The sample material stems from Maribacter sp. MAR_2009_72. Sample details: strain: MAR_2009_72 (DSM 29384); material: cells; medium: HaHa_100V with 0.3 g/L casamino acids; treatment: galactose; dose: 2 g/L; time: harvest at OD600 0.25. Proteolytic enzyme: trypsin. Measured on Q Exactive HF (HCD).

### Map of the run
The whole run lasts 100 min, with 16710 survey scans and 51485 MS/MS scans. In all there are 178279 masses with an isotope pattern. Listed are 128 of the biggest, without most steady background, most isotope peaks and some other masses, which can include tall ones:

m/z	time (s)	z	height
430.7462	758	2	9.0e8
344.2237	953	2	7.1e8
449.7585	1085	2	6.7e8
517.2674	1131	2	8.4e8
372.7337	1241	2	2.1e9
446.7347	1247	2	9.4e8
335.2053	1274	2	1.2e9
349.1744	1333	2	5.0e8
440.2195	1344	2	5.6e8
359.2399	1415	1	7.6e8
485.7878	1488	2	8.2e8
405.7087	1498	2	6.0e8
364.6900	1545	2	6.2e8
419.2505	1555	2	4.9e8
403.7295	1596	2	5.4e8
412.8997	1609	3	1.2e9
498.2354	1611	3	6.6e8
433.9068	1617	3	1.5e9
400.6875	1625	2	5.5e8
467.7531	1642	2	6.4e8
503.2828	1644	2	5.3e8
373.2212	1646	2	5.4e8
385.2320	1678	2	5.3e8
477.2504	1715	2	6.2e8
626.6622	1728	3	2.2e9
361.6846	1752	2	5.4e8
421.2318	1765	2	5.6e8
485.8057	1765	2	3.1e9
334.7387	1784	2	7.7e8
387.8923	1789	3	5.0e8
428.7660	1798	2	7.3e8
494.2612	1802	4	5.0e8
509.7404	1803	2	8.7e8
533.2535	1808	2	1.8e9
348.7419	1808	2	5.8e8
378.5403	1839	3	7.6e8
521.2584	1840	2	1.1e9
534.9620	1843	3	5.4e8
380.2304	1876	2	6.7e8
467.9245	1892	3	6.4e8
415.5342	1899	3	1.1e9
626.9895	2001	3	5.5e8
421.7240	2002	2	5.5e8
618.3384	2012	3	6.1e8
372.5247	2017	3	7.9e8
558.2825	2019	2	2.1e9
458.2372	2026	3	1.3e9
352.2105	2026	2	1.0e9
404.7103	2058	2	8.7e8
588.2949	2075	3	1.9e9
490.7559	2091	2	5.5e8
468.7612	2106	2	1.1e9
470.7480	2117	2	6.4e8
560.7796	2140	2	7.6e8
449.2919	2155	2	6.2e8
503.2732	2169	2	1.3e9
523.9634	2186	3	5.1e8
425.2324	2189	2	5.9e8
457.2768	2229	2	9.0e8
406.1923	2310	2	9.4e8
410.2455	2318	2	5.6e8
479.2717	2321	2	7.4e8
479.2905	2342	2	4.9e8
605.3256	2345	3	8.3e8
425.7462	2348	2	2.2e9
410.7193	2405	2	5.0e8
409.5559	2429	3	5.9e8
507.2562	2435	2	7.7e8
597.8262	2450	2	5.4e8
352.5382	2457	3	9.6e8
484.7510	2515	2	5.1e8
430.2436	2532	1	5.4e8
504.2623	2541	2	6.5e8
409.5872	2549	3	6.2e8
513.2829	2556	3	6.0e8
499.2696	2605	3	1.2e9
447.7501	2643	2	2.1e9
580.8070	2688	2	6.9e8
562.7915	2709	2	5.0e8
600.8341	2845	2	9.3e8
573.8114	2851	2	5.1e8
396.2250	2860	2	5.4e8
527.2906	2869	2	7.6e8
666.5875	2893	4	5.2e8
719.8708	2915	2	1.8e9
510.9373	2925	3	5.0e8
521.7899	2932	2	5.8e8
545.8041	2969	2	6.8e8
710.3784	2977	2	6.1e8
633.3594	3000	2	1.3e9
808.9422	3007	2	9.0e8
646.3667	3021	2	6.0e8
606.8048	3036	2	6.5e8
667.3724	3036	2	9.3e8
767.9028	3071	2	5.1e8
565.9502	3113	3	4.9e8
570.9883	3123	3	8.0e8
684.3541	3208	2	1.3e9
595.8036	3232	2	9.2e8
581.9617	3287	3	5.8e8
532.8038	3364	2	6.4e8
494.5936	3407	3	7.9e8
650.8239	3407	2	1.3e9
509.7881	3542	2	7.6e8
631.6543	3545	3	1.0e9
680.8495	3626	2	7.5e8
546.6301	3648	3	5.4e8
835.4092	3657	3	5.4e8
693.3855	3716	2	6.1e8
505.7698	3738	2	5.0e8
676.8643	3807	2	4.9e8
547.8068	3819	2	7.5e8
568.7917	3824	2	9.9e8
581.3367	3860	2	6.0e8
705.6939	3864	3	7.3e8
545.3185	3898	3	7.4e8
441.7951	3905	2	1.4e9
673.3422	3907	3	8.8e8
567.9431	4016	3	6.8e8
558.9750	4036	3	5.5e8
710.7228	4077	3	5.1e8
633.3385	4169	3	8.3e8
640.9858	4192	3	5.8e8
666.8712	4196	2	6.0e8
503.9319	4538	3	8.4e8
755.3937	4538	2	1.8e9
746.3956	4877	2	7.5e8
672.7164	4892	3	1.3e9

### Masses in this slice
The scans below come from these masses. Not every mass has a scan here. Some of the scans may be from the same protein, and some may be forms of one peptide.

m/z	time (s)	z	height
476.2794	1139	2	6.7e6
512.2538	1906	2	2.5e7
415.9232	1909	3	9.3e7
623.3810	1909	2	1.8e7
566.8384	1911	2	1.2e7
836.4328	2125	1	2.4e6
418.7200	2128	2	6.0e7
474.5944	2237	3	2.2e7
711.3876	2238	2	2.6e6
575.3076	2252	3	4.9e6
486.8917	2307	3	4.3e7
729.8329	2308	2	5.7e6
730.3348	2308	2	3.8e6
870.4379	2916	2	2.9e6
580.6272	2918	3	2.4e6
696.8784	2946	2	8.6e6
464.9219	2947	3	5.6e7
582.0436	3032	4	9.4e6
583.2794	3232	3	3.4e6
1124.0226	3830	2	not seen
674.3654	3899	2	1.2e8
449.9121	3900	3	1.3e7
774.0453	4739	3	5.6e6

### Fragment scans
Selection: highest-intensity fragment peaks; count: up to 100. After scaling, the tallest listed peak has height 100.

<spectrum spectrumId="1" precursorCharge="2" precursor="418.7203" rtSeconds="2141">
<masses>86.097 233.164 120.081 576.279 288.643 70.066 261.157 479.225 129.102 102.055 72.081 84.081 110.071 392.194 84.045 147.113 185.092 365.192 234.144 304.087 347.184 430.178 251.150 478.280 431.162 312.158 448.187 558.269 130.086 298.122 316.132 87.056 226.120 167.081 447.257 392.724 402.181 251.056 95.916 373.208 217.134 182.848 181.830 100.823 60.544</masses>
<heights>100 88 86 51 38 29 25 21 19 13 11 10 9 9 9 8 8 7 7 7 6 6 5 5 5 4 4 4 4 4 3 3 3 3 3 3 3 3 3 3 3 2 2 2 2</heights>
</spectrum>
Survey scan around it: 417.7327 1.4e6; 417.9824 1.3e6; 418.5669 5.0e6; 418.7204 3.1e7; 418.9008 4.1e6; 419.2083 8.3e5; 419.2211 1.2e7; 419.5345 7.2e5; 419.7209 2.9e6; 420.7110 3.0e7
Peak labels: 70.066: imm. P, 84.081: imm. K-NH3, 86.097: imm. L/I, 87.056: imm. N, 120.081: imm. F, 129.102: y1-H2O, 130.086: y1-NH3, 147.113: y1, 167.081: internal-PS-H2O, 185.092: internal-PS, 233.164: a2, 261.157: b2, 288.643: y5 2+, 298.122: internal-PSM-H2O, 316.132: internal-PSM, 392.194: y3, 479.225: y4, 558.269: b5-H2O, 576.279: b5
First choice: LFPSMNK (high)

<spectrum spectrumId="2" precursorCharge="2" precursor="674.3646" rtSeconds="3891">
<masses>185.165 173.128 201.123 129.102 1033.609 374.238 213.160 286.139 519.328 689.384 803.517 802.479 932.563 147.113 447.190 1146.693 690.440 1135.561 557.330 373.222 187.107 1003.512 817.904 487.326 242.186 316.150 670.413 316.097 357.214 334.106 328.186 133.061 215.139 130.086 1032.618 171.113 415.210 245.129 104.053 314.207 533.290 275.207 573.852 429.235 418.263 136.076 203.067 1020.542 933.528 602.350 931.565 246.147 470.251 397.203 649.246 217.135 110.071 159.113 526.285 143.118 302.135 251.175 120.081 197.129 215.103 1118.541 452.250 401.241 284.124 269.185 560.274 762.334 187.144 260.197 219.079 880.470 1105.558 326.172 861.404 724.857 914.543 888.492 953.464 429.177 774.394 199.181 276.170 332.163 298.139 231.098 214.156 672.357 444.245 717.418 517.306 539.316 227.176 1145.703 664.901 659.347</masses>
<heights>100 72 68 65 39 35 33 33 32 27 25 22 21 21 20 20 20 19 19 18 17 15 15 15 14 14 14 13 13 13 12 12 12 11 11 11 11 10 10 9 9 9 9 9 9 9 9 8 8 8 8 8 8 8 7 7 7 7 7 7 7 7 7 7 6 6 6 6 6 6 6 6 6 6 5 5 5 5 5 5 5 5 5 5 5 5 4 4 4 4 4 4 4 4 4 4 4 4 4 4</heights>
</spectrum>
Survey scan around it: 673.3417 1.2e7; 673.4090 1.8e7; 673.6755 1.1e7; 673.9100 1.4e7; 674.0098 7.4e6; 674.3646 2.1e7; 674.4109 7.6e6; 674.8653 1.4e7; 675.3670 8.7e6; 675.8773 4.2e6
Peak labels: 104.053: imm. M, 133.061: y1, 185.165: a2, 213.160: b2, 246.147: y2, 284.124: internal-VDS-H2O, 298.139: internal-LSD-H2O, 302.135: internal-VDS, 316.097: internal-DSM-H2O, 316.150: internal-LSD, 328.186: b3, 332.163: internal-SML, 334.106: internal-DSM, 357.214: y3-NH3, 374.238: y3, 397.203: b4-H2O, 429.235: internal-LSDI, 444.245: internal-SDIK, 447.190: internal-DSML, 487.326: y4, 602.350: y5, 659.347: b6, 672.357: y6-NH3, 689.384: y6, 802.479: y7, 861.404: b8, 1003.512: y9-NH3, 1020.542: y9, 1118.541: y10-NH3, 1135.561: y10
First choice: LVDSMLSDIKLN (high)

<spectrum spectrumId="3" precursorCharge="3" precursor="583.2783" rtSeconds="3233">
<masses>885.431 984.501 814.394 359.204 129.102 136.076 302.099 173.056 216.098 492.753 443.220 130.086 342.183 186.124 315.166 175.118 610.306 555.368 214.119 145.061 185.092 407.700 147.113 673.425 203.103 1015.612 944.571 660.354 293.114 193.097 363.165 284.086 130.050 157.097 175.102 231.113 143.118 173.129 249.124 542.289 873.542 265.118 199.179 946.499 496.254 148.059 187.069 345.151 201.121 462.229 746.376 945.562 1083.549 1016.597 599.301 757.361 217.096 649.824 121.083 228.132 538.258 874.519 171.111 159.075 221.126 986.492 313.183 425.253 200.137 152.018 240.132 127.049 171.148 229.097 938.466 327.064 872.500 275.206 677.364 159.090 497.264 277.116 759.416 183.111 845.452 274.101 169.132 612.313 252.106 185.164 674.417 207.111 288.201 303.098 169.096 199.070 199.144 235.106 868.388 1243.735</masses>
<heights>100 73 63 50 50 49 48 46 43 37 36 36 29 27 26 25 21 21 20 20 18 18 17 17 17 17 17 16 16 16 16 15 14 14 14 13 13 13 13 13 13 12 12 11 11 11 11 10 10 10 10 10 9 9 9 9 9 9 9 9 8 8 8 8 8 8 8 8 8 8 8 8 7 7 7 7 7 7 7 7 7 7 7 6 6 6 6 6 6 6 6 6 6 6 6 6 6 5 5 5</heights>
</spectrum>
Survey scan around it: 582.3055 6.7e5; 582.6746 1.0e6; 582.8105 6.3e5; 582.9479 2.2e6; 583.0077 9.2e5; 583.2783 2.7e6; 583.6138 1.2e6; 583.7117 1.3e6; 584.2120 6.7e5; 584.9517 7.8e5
Peak labels: 143.118: internal-VA-CO, 145.061: a2, 157.097: internal-PS-CO, 159.075: internal-GE-CO, 171.111: internal-VA, 171.148: internal-VV-CO, 173.056: b2, 175.118: y1, 185.092: internal-PS, 186.124: internal-NV-CO, 187.069: internal-GE, 199.144: internal-VV, 214.119: internal-NV, 216.098: internal-TN, 221.126: internal-FT-CO, 228.132: internal-VAG, 231.113: internal-FT-H2O, 249.124: internal-FT, 274.101: a3, 277.116: internal-EF, 284.086: b3-H2O, 302.099: b3, 315.166: internal-TNV, 359.204: y3, 363.165: internal-FTN, 407.700: y7 2+, 443.220: y8 2+, 492.753: y9 2+, 496.254: y4, 542.289: y10 2+, 599.301: y11 2+, 610.306: y5, 649.824: y12 2+, 757.361: y6, 814.394: y7, 885.431: y8, 984.501: y9
First choice: DGEFTNVVAGFNHPSR as its M+1 isotope (high)

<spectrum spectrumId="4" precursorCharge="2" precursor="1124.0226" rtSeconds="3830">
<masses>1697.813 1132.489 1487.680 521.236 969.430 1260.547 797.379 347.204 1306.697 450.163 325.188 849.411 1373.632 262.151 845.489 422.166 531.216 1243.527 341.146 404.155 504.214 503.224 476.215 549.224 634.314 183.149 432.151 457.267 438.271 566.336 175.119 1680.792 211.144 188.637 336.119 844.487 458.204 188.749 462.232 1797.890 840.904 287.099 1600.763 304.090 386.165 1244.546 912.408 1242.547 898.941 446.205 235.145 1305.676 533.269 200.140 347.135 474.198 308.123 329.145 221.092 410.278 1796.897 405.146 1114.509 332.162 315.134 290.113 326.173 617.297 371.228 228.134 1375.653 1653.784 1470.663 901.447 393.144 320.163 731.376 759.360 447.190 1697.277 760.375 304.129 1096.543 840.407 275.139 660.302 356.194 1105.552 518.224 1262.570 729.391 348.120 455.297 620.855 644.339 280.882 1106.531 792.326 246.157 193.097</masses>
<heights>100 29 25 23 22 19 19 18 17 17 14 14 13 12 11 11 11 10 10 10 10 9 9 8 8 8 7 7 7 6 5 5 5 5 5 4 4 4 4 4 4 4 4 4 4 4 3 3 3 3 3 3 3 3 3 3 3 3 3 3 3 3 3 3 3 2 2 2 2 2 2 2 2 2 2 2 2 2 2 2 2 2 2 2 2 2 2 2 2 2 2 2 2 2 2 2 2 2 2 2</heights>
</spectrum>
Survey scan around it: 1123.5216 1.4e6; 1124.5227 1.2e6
Peak labels: 175.119: y1, 183.149: internal-PI-CO, 193.097: internal-GY-CO, 200.140: internal-IN-CO, 211.144: internal-PI, 221.092: internal-GY, 228.134: internal-IN, 246.157: y2, 287.099: b4, 320.163: internal-GYV, 325.188: internal-PIN, 336.119: internal-N[Deamidated]GY, 347.204: y3, 356.194: internal-NLQ, 422.166: a5, 432.151: b5-H2O, 438.271: internal-PINL, 450.163: b5, 462.232: y4, 521.236: a6, 531.216: b6-H2O, 533.269: y5, 549.224: b6, 634.314: y6, 729.391: internal-PINLQY, 731.376: a8, 759.360: b8, 797.379: y7, 840.407: y15-H2O 2+, 840.904: y15-NH3 2+, 849.411: y15 2+, 898.941: y16 2+, 912.408: y8, 969.430: y9, 1096.543: b11-H2O, 1114.509: precursor-H2O 2+, 1132.489: y10, 1242.547: y11-H2O, 1243.527: y11-NH3, 1260.547: y11, 1373.632: y12, 1470.663: y13-NH3, 1487.680: y13, 1600.763: y14, 1680.792: y15-NH3, 1697.813: y15, 1796.897: y16, 1797.890: y16 iso1
First choice: GGN[Deamidated]GYVPINLQYGDYTADTAR as its M+1 isotope (fairly high)

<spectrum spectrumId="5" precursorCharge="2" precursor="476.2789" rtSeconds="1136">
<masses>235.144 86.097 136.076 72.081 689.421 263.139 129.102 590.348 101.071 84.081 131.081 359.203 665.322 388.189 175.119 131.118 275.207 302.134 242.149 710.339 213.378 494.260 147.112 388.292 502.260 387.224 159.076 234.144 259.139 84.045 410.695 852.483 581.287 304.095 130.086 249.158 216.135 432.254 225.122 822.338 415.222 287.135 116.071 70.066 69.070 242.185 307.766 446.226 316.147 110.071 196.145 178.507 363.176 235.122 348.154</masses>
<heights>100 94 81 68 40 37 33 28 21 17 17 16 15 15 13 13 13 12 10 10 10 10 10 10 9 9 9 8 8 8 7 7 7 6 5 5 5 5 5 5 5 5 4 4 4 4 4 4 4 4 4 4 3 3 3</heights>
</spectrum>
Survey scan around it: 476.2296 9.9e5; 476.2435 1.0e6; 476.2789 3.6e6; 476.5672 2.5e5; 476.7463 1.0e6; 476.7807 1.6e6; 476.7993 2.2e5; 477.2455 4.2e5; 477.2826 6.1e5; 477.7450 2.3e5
Peak labels: 72.081: imm. V, 84.081: imm. K-NH3, 86.097: imm. L/I, 129.102: y1-H2O, 130.086: y1-NH3, 136.076: imm. Y, 147.112: y1, 235.144: a2, 242.185: internal-IK, 263.139: b2, 275.207: y2, 302.134: internal-VSD, 316.147: internal-SDI, 388.292: y3, 590.348: y5, 689.421: y6, 852.483: y7
First choice: VYVSDIKK (high)

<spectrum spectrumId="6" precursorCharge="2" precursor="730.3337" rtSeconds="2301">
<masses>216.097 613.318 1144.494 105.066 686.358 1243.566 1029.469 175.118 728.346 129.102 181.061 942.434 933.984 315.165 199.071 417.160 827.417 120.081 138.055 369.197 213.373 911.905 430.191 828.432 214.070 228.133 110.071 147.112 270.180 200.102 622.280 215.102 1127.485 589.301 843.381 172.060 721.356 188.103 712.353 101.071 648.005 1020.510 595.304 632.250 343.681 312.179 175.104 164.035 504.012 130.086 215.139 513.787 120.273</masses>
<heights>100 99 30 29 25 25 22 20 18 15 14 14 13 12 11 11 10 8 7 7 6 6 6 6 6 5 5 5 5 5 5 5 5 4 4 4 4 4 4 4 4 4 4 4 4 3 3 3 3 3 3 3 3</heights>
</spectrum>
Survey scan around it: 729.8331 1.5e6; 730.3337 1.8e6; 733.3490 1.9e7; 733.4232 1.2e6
Peak labels: 101.071: imm. Q, 110.071: imm. H, 120.081: imm. F, 175.118: y1, 188.103: a2, 199.071: b2-NH3, 215.102: internal-VD, 216.097: b2, 228.133: internal-QV, 312.179: y2, 315.165: b3, 369.197: y3, 417.160: internal-VDSD, 430.191: b4, 613.318: y5, 622.280: y11 2+, 632.250: b6, 728.346: y6, 827.417: y7, 942.434: y8, 1029.469: y9, 1144.494: y10, 1243.566: y11
First choice: SQVDSDVDPFGHR as its M+1 isotope (high)

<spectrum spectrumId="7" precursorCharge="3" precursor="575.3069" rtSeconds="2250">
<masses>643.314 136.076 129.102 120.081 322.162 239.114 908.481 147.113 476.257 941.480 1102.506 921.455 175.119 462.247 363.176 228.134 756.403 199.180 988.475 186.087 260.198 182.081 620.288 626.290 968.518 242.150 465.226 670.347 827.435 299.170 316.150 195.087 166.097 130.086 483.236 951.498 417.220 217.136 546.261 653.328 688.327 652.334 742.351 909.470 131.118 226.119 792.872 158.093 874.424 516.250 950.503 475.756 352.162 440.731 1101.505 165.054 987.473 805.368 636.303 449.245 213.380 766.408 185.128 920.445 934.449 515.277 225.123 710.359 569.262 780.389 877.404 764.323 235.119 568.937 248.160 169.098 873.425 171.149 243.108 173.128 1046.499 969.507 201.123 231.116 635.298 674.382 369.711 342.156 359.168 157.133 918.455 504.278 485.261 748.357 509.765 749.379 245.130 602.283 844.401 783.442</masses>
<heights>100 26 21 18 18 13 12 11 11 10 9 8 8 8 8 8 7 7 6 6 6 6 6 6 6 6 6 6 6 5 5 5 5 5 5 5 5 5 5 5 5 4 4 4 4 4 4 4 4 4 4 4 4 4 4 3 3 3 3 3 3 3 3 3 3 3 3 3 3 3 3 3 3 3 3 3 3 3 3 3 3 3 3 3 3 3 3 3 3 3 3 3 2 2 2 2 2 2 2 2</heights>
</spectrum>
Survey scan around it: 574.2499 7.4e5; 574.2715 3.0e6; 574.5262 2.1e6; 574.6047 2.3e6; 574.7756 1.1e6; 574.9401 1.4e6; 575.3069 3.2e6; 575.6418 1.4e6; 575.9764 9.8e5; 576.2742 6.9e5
Peak labels: 120.081: b2-H2O 2+, 157.133: internal-AL-CO, 158.093: y1-NH3, 175.119: y1, 185.128: internal-AL, 186.087: internal-NA, 228.134: internal-LN, 243.108: internal-NQ, 299.170: internal-NAL, 322.162: y5 2+, 417.220: y3, 440.731: b8-NH3 2+, 449.245: b8 2+, 475.756: b9-H2O 2+, 546.261: y4, 626.290: y5-NH3, 643.314: y5, 652.334: b6-H2O, 653.328: b6-NH3, 670.347: b6, 756.403: y6, 766.408: b7-NH3, 783.442: b7, 827.435: y7, 941.480: y8, 950.503: b9-H2O, 951.498: b9-NH3, 968.518: b9
First choice: QKLDNALNALPENQR (fairly high)

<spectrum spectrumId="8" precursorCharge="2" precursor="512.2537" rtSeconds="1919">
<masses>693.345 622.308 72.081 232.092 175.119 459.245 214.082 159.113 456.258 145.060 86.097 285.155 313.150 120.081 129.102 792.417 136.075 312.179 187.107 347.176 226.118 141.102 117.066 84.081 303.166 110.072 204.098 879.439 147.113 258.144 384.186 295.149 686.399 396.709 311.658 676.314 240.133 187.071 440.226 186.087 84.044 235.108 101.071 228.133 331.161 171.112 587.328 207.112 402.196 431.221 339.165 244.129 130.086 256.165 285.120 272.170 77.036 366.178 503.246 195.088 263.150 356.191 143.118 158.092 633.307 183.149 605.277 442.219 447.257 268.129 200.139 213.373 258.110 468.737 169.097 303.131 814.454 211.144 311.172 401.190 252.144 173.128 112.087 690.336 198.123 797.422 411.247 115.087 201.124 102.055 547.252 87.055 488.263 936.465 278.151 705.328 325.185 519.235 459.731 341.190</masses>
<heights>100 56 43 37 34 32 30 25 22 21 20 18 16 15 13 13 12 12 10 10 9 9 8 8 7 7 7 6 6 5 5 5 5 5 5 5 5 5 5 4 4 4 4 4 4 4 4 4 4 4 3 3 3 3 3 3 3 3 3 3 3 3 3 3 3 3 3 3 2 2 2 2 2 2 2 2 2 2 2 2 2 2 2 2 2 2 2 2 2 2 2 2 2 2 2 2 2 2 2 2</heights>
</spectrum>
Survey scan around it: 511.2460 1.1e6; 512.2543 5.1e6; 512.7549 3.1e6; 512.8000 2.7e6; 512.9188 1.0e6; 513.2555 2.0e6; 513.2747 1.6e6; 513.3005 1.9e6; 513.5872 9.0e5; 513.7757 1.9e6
Peak labels: 72.081: imm. V, 110.072: imm. H, 112.087: imm. R-NH3, 117.066: a2, 120.081: imm. F, 136.075: imm. Y, 143.118: internal-VA-CO, 145.060: b2, 158.092: y1-NH3, 159.113: internal-SV-CO, 169.097: internal-SV-H2O, 171.112: internal-VA, 175.119: y1, 187.107: internal-SV, 204.098: a3, 207.112: internal-AY-CO, 214.082: b3-H2O, 226.118: internal-GSV-H2O, 232.092: b3, 235.108: internal-AY, 240.133: internal-SVA-H2O, 244.129: internal-GSV, 258.144: internal-SVA, 295.149: y2-NH3, 303.166: a4, 311.658: y4 2+, 312.179: y2, 313.150: b4-H2O, 331.161: b4, 347.176: y5 2+, 384.186: b5-H2O, 396.709: y6 2+, 402.196: b5, 431.221: y7-H2O 2+, 440.226: y7 2+, 442.219: y3-NH3, 459.245: y3, 459.731: y8-H2O 2+, 468.737: y8 2+, 503.246: precursor-H2O 2+, 519.235: internal-AYFH, 547.252: b6-H2O, 605.277: y4-NH3, 622.308: y4, 676.314: y5-NH3, 693.345: y5, 792.417: y6, 879.439: y7, 936.465: y8
First choice: SGSVAYFHR (high)

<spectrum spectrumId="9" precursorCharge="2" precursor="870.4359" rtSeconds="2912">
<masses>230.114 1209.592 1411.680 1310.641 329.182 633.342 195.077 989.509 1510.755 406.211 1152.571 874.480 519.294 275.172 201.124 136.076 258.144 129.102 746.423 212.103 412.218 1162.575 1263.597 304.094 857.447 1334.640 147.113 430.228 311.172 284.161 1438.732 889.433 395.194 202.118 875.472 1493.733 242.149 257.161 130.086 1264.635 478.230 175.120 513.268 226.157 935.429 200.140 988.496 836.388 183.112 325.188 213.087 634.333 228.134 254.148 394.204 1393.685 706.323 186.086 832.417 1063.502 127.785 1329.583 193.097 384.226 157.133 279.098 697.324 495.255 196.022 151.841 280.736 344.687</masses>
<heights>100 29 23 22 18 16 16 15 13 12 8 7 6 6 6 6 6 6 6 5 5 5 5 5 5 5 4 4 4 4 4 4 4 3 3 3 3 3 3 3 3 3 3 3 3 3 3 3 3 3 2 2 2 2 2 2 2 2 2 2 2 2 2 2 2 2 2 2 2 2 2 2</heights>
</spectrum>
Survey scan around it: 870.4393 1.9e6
Peak labels: 129.102: y1-H2O, 130.086: y1-NH3, 136.076: imm. Y, 147.113: y1, 183.112: internal-VT-H2O, 200.140: internal-QV-CO, 201.124: internal-VT, 202.118: a2, 212.103: b2-H2O, 213.087: b2-NH3, 228.134: internal-QV, 230.114: b2, 242.149: internal-QI, 257.161: y2-H2O, 258.144: y2-NH3, 275.172: y2, 279.098: internal-YD, 311.172: b3-H2O, 329.182: b3, 406.211: y3, 412.218: b4-H2O, 430.228: b4, 495.255: y8 2+, 513.268: b5-H2O, 519.294: y4, 633.342: y5, 746.423: y6, 857.447: y7-NH3, 874.480: y7, 989.509: y8, 1152.571: y9, 1209.592: y10, 1310.641: y11, 1393.685: y12-H2O, 1411.680: y12, 1493.733: y13-NH3, 1510.755: y13
First choice: TQVTTGYDQINLMQK (high)

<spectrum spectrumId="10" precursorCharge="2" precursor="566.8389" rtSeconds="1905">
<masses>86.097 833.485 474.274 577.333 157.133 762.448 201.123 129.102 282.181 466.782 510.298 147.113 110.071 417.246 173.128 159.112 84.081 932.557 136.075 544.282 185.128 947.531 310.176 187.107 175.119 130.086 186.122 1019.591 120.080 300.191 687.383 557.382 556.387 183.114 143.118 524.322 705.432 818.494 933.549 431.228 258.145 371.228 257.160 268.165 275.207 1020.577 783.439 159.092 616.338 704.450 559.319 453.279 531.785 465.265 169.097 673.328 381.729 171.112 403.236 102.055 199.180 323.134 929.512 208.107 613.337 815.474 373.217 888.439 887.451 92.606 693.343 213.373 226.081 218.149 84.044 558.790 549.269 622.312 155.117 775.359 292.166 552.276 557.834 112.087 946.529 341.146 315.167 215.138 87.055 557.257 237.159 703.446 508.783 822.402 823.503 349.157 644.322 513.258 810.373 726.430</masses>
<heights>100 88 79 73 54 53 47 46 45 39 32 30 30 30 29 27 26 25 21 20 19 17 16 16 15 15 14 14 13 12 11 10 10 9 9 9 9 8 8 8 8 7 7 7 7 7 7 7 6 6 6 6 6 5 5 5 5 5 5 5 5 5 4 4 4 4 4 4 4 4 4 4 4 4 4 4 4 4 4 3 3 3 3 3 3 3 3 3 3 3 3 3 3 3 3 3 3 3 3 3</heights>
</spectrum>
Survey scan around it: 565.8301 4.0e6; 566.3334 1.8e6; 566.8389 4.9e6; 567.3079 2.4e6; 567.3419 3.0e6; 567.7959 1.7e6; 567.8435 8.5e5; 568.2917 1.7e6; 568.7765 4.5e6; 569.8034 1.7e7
Peak labels: 84.081: imm. K-NH3, 86.097: imm. L/I, 129.102: y1-H2O, 130.086: y1-NH3, 136.075: imm. Y, 143.118: internal-VA-CO, 147.113: y1, 159.112: internal-SV-CO, 169.097: internal-SV-H2O, 171.112: internal-VA, 173.128: a2, 183.114: b2-H2O, 186.122: internal-GK, 187.107: internal-SV, 201.123: b2, 257.160: internal-AGK, 258.145: internal-SVA, 268.165: internal-PGL, 282.181: b3-H2O, 292.166: y2-H2O, 300.191: b3, 310.176: y2, 315.167: internal-SVAG, 371.228: b4, 373.217: y7-NH3 2+, 381.729: y7 2+, 417.246: y8 2+, 431.228: internal-PGLY, 466.782: y9 2+, 510.298: y10 2+, 557.834: precursor-H2O 2+, 577.333: y5, 705.432: y6, 762.448: y7, 823.503: b9, 833.485: y8, 932.557: y9, 1019.591: y10
First choice: LSVAGKPGLYK (high)

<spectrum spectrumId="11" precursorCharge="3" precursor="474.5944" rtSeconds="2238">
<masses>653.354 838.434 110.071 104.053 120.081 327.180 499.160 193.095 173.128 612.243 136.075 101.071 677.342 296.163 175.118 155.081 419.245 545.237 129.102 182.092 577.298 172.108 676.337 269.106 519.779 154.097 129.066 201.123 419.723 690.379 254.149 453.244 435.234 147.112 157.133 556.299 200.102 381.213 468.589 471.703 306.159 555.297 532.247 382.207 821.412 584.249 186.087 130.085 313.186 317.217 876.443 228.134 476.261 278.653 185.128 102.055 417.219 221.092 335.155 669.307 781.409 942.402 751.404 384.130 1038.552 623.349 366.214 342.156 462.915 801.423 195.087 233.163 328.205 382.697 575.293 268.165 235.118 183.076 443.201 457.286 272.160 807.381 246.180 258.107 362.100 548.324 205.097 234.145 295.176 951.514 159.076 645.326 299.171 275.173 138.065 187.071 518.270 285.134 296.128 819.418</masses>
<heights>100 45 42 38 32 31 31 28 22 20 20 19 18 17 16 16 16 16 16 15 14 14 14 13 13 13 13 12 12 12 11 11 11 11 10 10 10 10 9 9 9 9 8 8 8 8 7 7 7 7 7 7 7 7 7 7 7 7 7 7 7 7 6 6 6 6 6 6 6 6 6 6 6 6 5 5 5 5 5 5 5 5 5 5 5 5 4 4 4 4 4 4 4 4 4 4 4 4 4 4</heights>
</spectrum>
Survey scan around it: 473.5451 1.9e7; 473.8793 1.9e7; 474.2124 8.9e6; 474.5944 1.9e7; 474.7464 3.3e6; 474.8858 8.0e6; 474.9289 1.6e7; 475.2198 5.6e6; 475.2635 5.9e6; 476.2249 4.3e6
Peak labels: 101.071: a1, 104.053: imm. M, 110.071: imm. H, 157.133: internal-AL-CO, 159.076: internal-AS, 172.108: a2, 173.128: internal-SI-CO, 175.118: y1, 182.092: b2-H2O, 183.076: b2-NH3, 185.128: internal-AL, 186.087: internal-GQ, 200.102: b2, 201.123: internal-SI, 235.118: internal-PH, 254.149: internal-LAS-H2O, 272.160: internal-LAS, 278.653: y4 2+, 295.176: b3-H2O, 296.163: b3-NH3, 299.171: internal-IGQ, 306.159: y2, 313.186: b3, 327.180: y5 2+, 366.214: b4-H2O, 382.697: y6-NH3 2+, 419.245: y3, 419.723: y7 2+, 453.244: b5-H2O, 468.589: precursor-H2O 3+, 476.261: y8 2+, 519.779: y9 2+, 555.297: y10 2+, 556.299: y4, 623.349: b7-H2O, 653.354: y5, 751.404: b8-H2O, 781.409: y6, 821.412: y7-NH3, 838.434: y7, 951.514: y8, 1038.552: y9
First choice: QALASIGQPHLMR (high)
Further peaks fit a co-eluting peptide: HMDDIMTGHFSK (3+), giving 147.112: y1, 234.145: y2, 269.106: b2, 381.213: y3, 384.130: b3, 499.160: b4, 518.270: y4, 575.293: y5, 612.243: b5, 676.337: y6, 807.381: y7

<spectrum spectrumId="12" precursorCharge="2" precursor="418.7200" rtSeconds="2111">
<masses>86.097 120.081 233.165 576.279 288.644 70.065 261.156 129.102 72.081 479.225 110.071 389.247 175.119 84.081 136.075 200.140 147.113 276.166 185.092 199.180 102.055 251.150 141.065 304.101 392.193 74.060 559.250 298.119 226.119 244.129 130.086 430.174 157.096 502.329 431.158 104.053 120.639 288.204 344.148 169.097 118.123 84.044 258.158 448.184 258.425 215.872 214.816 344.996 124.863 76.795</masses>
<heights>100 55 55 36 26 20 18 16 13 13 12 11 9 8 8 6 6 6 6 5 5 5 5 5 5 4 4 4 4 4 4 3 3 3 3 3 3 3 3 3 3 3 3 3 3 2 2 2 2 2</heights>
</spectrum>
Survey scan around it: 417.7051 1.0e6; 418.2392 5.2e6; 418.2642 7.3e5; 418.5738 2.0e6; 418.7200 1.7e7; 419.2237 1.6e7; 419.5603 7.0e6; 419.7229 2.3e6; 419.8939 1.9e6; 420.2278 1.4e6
The same precursor as scan 1. The peaks in common include scan 1's b2, b5, y1, y3, y4 and y5 2+.
Peak labels: 70.065: imm. P, 84.081: imm. K-NH3, 86.097: imm. L/I, 104.053: imm. M, 120.081: imm. F, 129.102: y1-H2O, 130.086: y1-NH3, 147.113: y1, 157.096: internal-PS-CO, 185.092: internal-PS, 233.165: a2, 244.129: y2-NH3, 261.156: b2, 288.644: y5 2+, 392.193: y3, 430.174: internal-PSMN, 479.225: y4, 559.250: y5-NH3, 576.279: b5
First choice: LFPSMNK (high)

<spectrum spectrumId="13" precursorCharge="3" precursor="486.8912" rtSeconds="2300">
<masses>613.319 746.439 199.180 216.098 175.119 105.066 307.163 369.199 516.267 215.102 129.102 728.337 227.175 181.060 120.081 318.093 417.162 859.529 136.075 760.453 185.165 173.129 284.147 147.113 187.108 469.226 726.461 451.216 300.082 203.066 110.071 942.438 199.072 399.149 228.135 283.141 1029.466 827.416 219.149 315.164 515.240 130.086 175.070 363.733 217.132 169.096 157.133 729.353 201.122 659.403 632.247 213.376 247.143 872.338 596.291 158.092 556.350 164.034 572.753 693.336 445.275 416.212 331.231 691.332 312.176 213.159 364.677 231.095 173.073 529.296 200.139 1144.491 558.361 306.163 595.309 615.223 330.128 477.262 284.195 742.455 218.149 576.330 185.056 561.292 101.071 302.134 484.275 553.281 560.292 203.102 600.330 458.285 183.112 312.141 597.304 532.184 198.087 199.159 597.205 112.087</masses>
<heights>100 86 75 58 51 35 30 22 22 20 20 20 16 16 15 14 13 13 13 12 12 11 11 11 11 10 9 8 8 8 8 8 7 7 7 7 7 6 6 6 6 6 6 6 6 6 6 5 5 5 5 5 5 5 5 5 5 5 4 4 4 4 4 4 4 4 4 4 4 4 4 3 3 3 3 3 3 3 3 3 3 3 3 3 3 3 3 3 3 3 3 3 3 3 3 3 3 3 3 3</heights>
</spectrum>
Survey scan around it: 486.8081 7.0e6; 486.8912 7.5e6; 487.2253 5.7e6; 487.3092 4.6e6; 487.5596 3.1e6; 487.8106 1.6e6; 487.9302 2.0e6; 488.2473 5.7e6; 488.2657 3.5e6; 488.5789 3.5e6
Peak labels: 101.071: imm. Q, 110.071: imm. H, 112.087: imm. R-NH3, 120.081: imm. F, 158.092: y1-NH3, 175.119: y1, 198.087: b2-H2O, 199.072: b2-NH3, 216.098: b2, 300.082: internal-DSD-H2O, 302.134: internal-VDS, 307.163: y5 2+, 312.176: y2, 315.164: b3, 318.093: internal-DSD, 330.128: internal-DVD, 364.677: y6 2+, 369.199: y3, 417.162: internal-VDSD, 515.240: y9 2+, 516.267: y4, 572.753: y10 2+, 596.291: y5-NH3, 613.319: y5, 615.223: b6-NH3, 632.247: b6, 728.337: y6, 827.416: y7, 942.438: y8, 1029.466: y9, 1144.491: y10
First choice: SQVDSDVDPFGHR (high)

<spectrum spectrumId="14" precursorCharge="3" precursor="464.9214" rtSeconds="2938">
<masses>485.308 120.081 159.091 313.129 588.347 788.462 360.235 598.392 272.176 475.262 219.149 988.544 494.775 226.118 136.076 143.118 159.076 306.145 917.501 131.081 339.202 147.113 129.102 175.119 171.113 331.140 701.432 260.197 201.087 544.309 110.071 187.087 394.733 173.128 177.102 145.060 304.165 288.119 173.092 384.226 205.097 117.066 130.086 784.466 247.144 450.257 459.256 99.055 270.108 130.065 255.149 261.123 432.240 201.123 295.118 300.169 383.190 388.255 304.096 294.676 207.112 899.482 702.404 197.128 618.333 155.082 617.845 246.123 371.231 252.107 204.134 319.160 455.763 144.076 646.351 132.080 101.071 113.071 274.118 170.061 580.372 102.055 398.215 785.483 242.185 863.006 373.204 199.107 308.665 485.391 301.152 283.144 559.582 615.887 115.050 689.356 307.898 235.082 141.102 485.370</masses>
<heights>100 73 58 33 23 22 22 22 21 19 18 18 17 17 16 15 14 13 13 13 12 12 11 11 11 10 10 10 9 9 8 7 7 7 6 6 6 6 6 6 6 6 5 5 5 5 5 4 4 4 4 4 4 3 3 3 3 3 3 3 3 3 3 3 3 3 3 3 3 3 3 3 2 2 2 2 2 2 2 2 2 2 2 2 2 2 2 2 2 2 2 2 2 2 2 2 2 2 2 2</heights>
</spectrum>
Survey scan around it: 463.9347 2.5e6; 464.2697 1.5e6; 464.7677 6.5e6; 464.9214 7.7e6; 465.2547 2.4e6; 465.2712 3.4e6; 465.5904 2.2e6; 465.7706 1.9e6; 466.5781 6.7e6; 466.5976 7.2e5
Peak labels: 102.055: imm. E, 120.081: imm. F, 131.081: a2, 159.076: b2, 175.119: y1, 270.108: internal-AES-H2O, 288.119: internal-AES, 294.676: y5 2+, 301.152: internal-DGK, 304.165: internal-GFV, 306.145: b3, 360.235: y3, 394.733: y7 2+, 459.256: y8 2+, 475.262: y4, 494.775: y9 2+, 544.309: y10 2+, 588.347: y5, 617.845: y11 2+, 646.351: y12 2+, 701.432: y6, 788.462: y7, 917.501: y8, 988.544: y9
First choice: TGFVAESLLDGKR (high)
Further peaks fit a co-eluting peptide: GSWIPQIK (2+), giving 145.060: b2, 147.113: y1, 260.197: y2, 331.140: b3, 388.255: y3, 485.308: y4, 598.392: y5, 784.466: y6

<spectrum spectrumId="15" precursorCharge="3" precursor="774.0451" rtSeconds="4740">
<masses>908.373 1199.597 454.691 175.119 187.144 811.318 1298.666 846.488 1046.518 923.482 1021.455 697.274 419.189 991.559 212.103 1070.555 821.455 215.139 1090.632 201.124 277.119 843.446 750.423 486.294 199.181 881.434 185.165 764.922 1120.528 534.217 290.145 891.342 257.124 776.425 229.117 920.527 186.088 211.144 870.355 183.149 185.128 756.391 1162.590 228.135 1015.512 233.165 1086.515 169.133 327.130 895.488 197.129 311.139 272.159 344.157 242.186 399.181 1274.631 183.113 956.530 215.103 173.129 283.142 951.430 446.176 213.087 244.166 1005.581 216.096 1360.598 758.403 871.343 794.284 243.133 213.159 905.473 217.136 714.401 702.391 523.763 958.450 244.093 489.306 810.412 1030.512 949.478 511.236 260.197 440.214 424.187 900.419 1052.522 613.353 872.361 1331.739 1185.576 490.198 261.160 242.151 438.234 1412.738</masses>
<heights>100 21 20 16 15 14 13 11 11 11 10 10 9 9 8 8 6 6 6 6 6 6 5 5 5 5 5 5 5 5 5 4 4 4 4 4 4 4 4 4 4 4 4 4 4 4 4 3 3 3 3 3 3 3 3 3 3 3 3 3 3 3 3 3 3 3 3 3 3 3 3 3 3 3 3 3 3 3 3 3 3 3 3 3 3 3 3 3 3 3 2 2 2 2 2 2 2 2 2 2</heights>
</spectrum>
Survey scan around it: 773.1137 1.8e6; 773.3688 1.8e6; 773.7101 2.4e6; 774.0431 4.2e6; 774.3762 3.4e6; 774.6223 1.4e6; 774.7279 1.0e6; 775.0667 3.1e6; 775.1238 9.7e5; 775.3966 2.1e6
Peak labels: 169.133: b3-H2O 2+, 175.119: y1, 183.149: internal-LP-CO, 185.165: internal-VL-CO, 201.124: internal-EV-CO, 211.144: internal-LP, 212.103: internal-PN, 213.159: internal-VL, 215.139: internal-LE-CO, 229.117: internal-EV, 242.186: b2, 243.133: internal-LE, 277.119: internal-FE, 283.142: internal-YF-CO, 290.145: y2, 311.139: internal-YF, 419.189: y3, 424.187: internal-FFE, 446.176: y7-NH3 2+, 454.691: y7 2+, 511.236: y8 2+, 534.217: y4, 613.353: b5, 697.274: y5, 758.403: b6-H2O, 776.425: b6, 794.284: y6-NH3, 811.318: y6, 891.342: y7-NH3, 895.488: a7, 905.473: b7-H2O, 908.373: y7, 923.482: b7, 1021.455: y8, 1070.555: b8, 1120.528: y9, 1199.597: b9, 1298.666: b10
First choice: IKLEEYFFEVLPNYDEDR as its M+1 isotope (high)

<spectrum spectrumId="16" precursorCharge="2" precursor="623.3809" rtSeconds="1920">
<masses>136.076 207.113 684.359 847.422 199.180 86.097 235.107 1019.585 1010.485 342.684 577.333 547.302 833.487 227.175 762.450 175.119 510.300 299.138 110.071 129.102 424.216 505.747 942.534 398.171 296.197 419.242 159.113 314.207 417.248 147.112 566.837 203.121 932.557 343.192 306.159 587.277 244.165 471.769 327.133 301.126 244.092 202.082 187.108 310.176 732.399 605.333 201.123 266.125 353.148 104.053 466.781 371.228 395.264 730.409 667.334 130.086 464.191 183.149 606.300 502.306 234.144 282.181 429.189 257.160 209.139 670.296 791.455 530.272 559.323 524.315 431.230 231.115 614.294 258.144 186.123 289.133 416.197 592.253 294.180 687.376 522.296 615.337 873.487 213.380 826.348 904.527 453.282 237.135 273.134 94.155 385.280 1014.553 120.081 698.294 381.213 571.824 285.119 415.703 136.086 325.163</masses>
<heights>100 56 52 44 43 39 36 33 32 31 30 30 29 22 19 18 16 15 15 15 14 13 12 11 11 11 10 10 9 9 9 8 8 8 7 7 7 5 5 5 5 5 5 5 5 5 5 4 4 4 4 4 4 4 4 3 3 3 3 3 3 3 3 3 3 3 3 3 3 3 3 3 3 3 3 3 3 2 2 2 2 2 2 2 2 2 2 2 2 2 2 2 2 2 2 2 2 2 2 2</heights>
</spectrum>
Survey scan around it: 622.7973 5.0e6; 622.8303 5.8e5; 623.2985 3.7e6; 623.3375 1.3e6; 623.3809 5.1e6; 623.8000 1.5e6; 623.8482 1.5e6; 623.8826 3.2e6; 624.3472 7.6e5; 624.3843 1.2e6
Against scan 10, this peptide measures about 113.08 Da heavier. The peaks in common include that scan's y5, y7, y8, y8 2+, y9, y9 2+, y10 and y10 2+. Shifted by that mass: that scan's b2 to 314.207 (b3 here).
Peak labels: 86.097: imm. L/I, 129.102: y1-H2O, 130.086: y1-NH3, 136.076: imm. Y, 147.112: y1, 199.180: a2, 227.175: b2, 257.160: internal-AGK, 258.144: internal-SVA, 296.197: b3-H2O, 310.176: y2, 314.207: b3, 371.228: internal-LSVA, 395.264: b4-H2O, 417.248: y8 2+, 431.230: internal-PGLY, 466.781: y9 2+, 510.300: y10 2+, 566.837: y11 2+, 577.333: y5, 762.450: y7, 833.487: y8, 932.557: y9, 1019.585: y10
First choice: ILSVAGKPGLYK (high)
Further peaks fit a co-eluting peptide: AYYYHQLMR (2+), giving 175.119: y1, 235.107: b2, 306.159: y2, 398.171: b3, 419.242: y3, 547.302: y4, 684.359: y5, 698.294: b5, 826.348: b6, 847.422: y6, 1010.485: y7

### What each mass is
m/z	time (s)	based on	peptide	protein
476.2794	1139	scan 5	VYVSDIKK	Uncharacterized protein (A0A1H4PHY2)
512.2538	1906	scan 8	SGSVAYFHR	-
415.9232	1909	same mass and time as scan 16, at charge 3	ILSVAGKPGLYK	Uncharacterized protein (A0A1H4PHY2)
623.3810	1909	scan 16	ILSVAGKPGLYK	Uncharacterized protein (A0A1H4PHY2)
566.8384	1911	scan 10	LSVAGKPGLYK	Uncharacterized protein (A0A1H4PHY2)
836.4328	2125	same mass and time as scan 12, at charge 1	LFPSMNK	-
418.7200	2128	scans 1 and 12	LFPSMNK	-
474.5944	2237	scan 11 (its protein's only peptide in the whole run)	QALASIGQPHLMR	proB (rests on one peptide)
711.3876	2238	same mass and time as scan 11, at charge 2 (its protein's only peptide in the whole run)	QALASIGQPHLMR	proB (rests on one peptide)
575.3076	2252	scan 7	QKLDNALNALPENQR	-
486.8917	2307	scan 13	SQVDSDVDPFGHR	-
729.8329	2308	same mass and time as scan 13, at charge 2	SQVDSDVDPFGHR	-
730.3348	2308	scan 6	SQVDSDVDPFGHR as its M+1 isotope	-
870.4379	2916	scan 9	TQVTTGYDQINLMQK	-
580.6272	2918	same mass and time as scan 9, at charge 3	TQVTTGYDQINLMQK	-
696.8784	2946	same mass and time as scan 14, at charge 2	TGFVAESLLDGKR	Uncharacterized protein (A0A1H4PHY2)
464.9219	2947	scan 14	TGFVAESLLDGKR	Uncharacterized protein (A0A1H4PHY2)
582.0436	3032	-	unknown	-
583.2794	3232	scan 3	DGEFTNVVAGFNHPSR as its M+1 isotope	-
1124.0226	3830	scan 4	GGN[Deamidated]GYVPINLQYGDYTADTAR as its M+1 isotope	-
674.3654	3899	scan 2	LVDSMLSDIKLN	-
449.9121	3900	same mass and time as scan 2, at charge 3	LVDSMLSDIKLN	-
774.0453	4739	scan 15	IKLEEYFFEVLPNYDEDR as its M+1 isotope	Uncharacterized protein (A0A1H4PHY2)

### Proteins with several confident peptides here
- Scans 5, 10, 14, 15 and 16: 5 peptides of Uncharacterized protein (SAMN05192540_2270, A0A1H4PHY2, Maribacter dokdonensis). These scans cover residues 6-17, 24-36 and 87-112 of its 142 residues.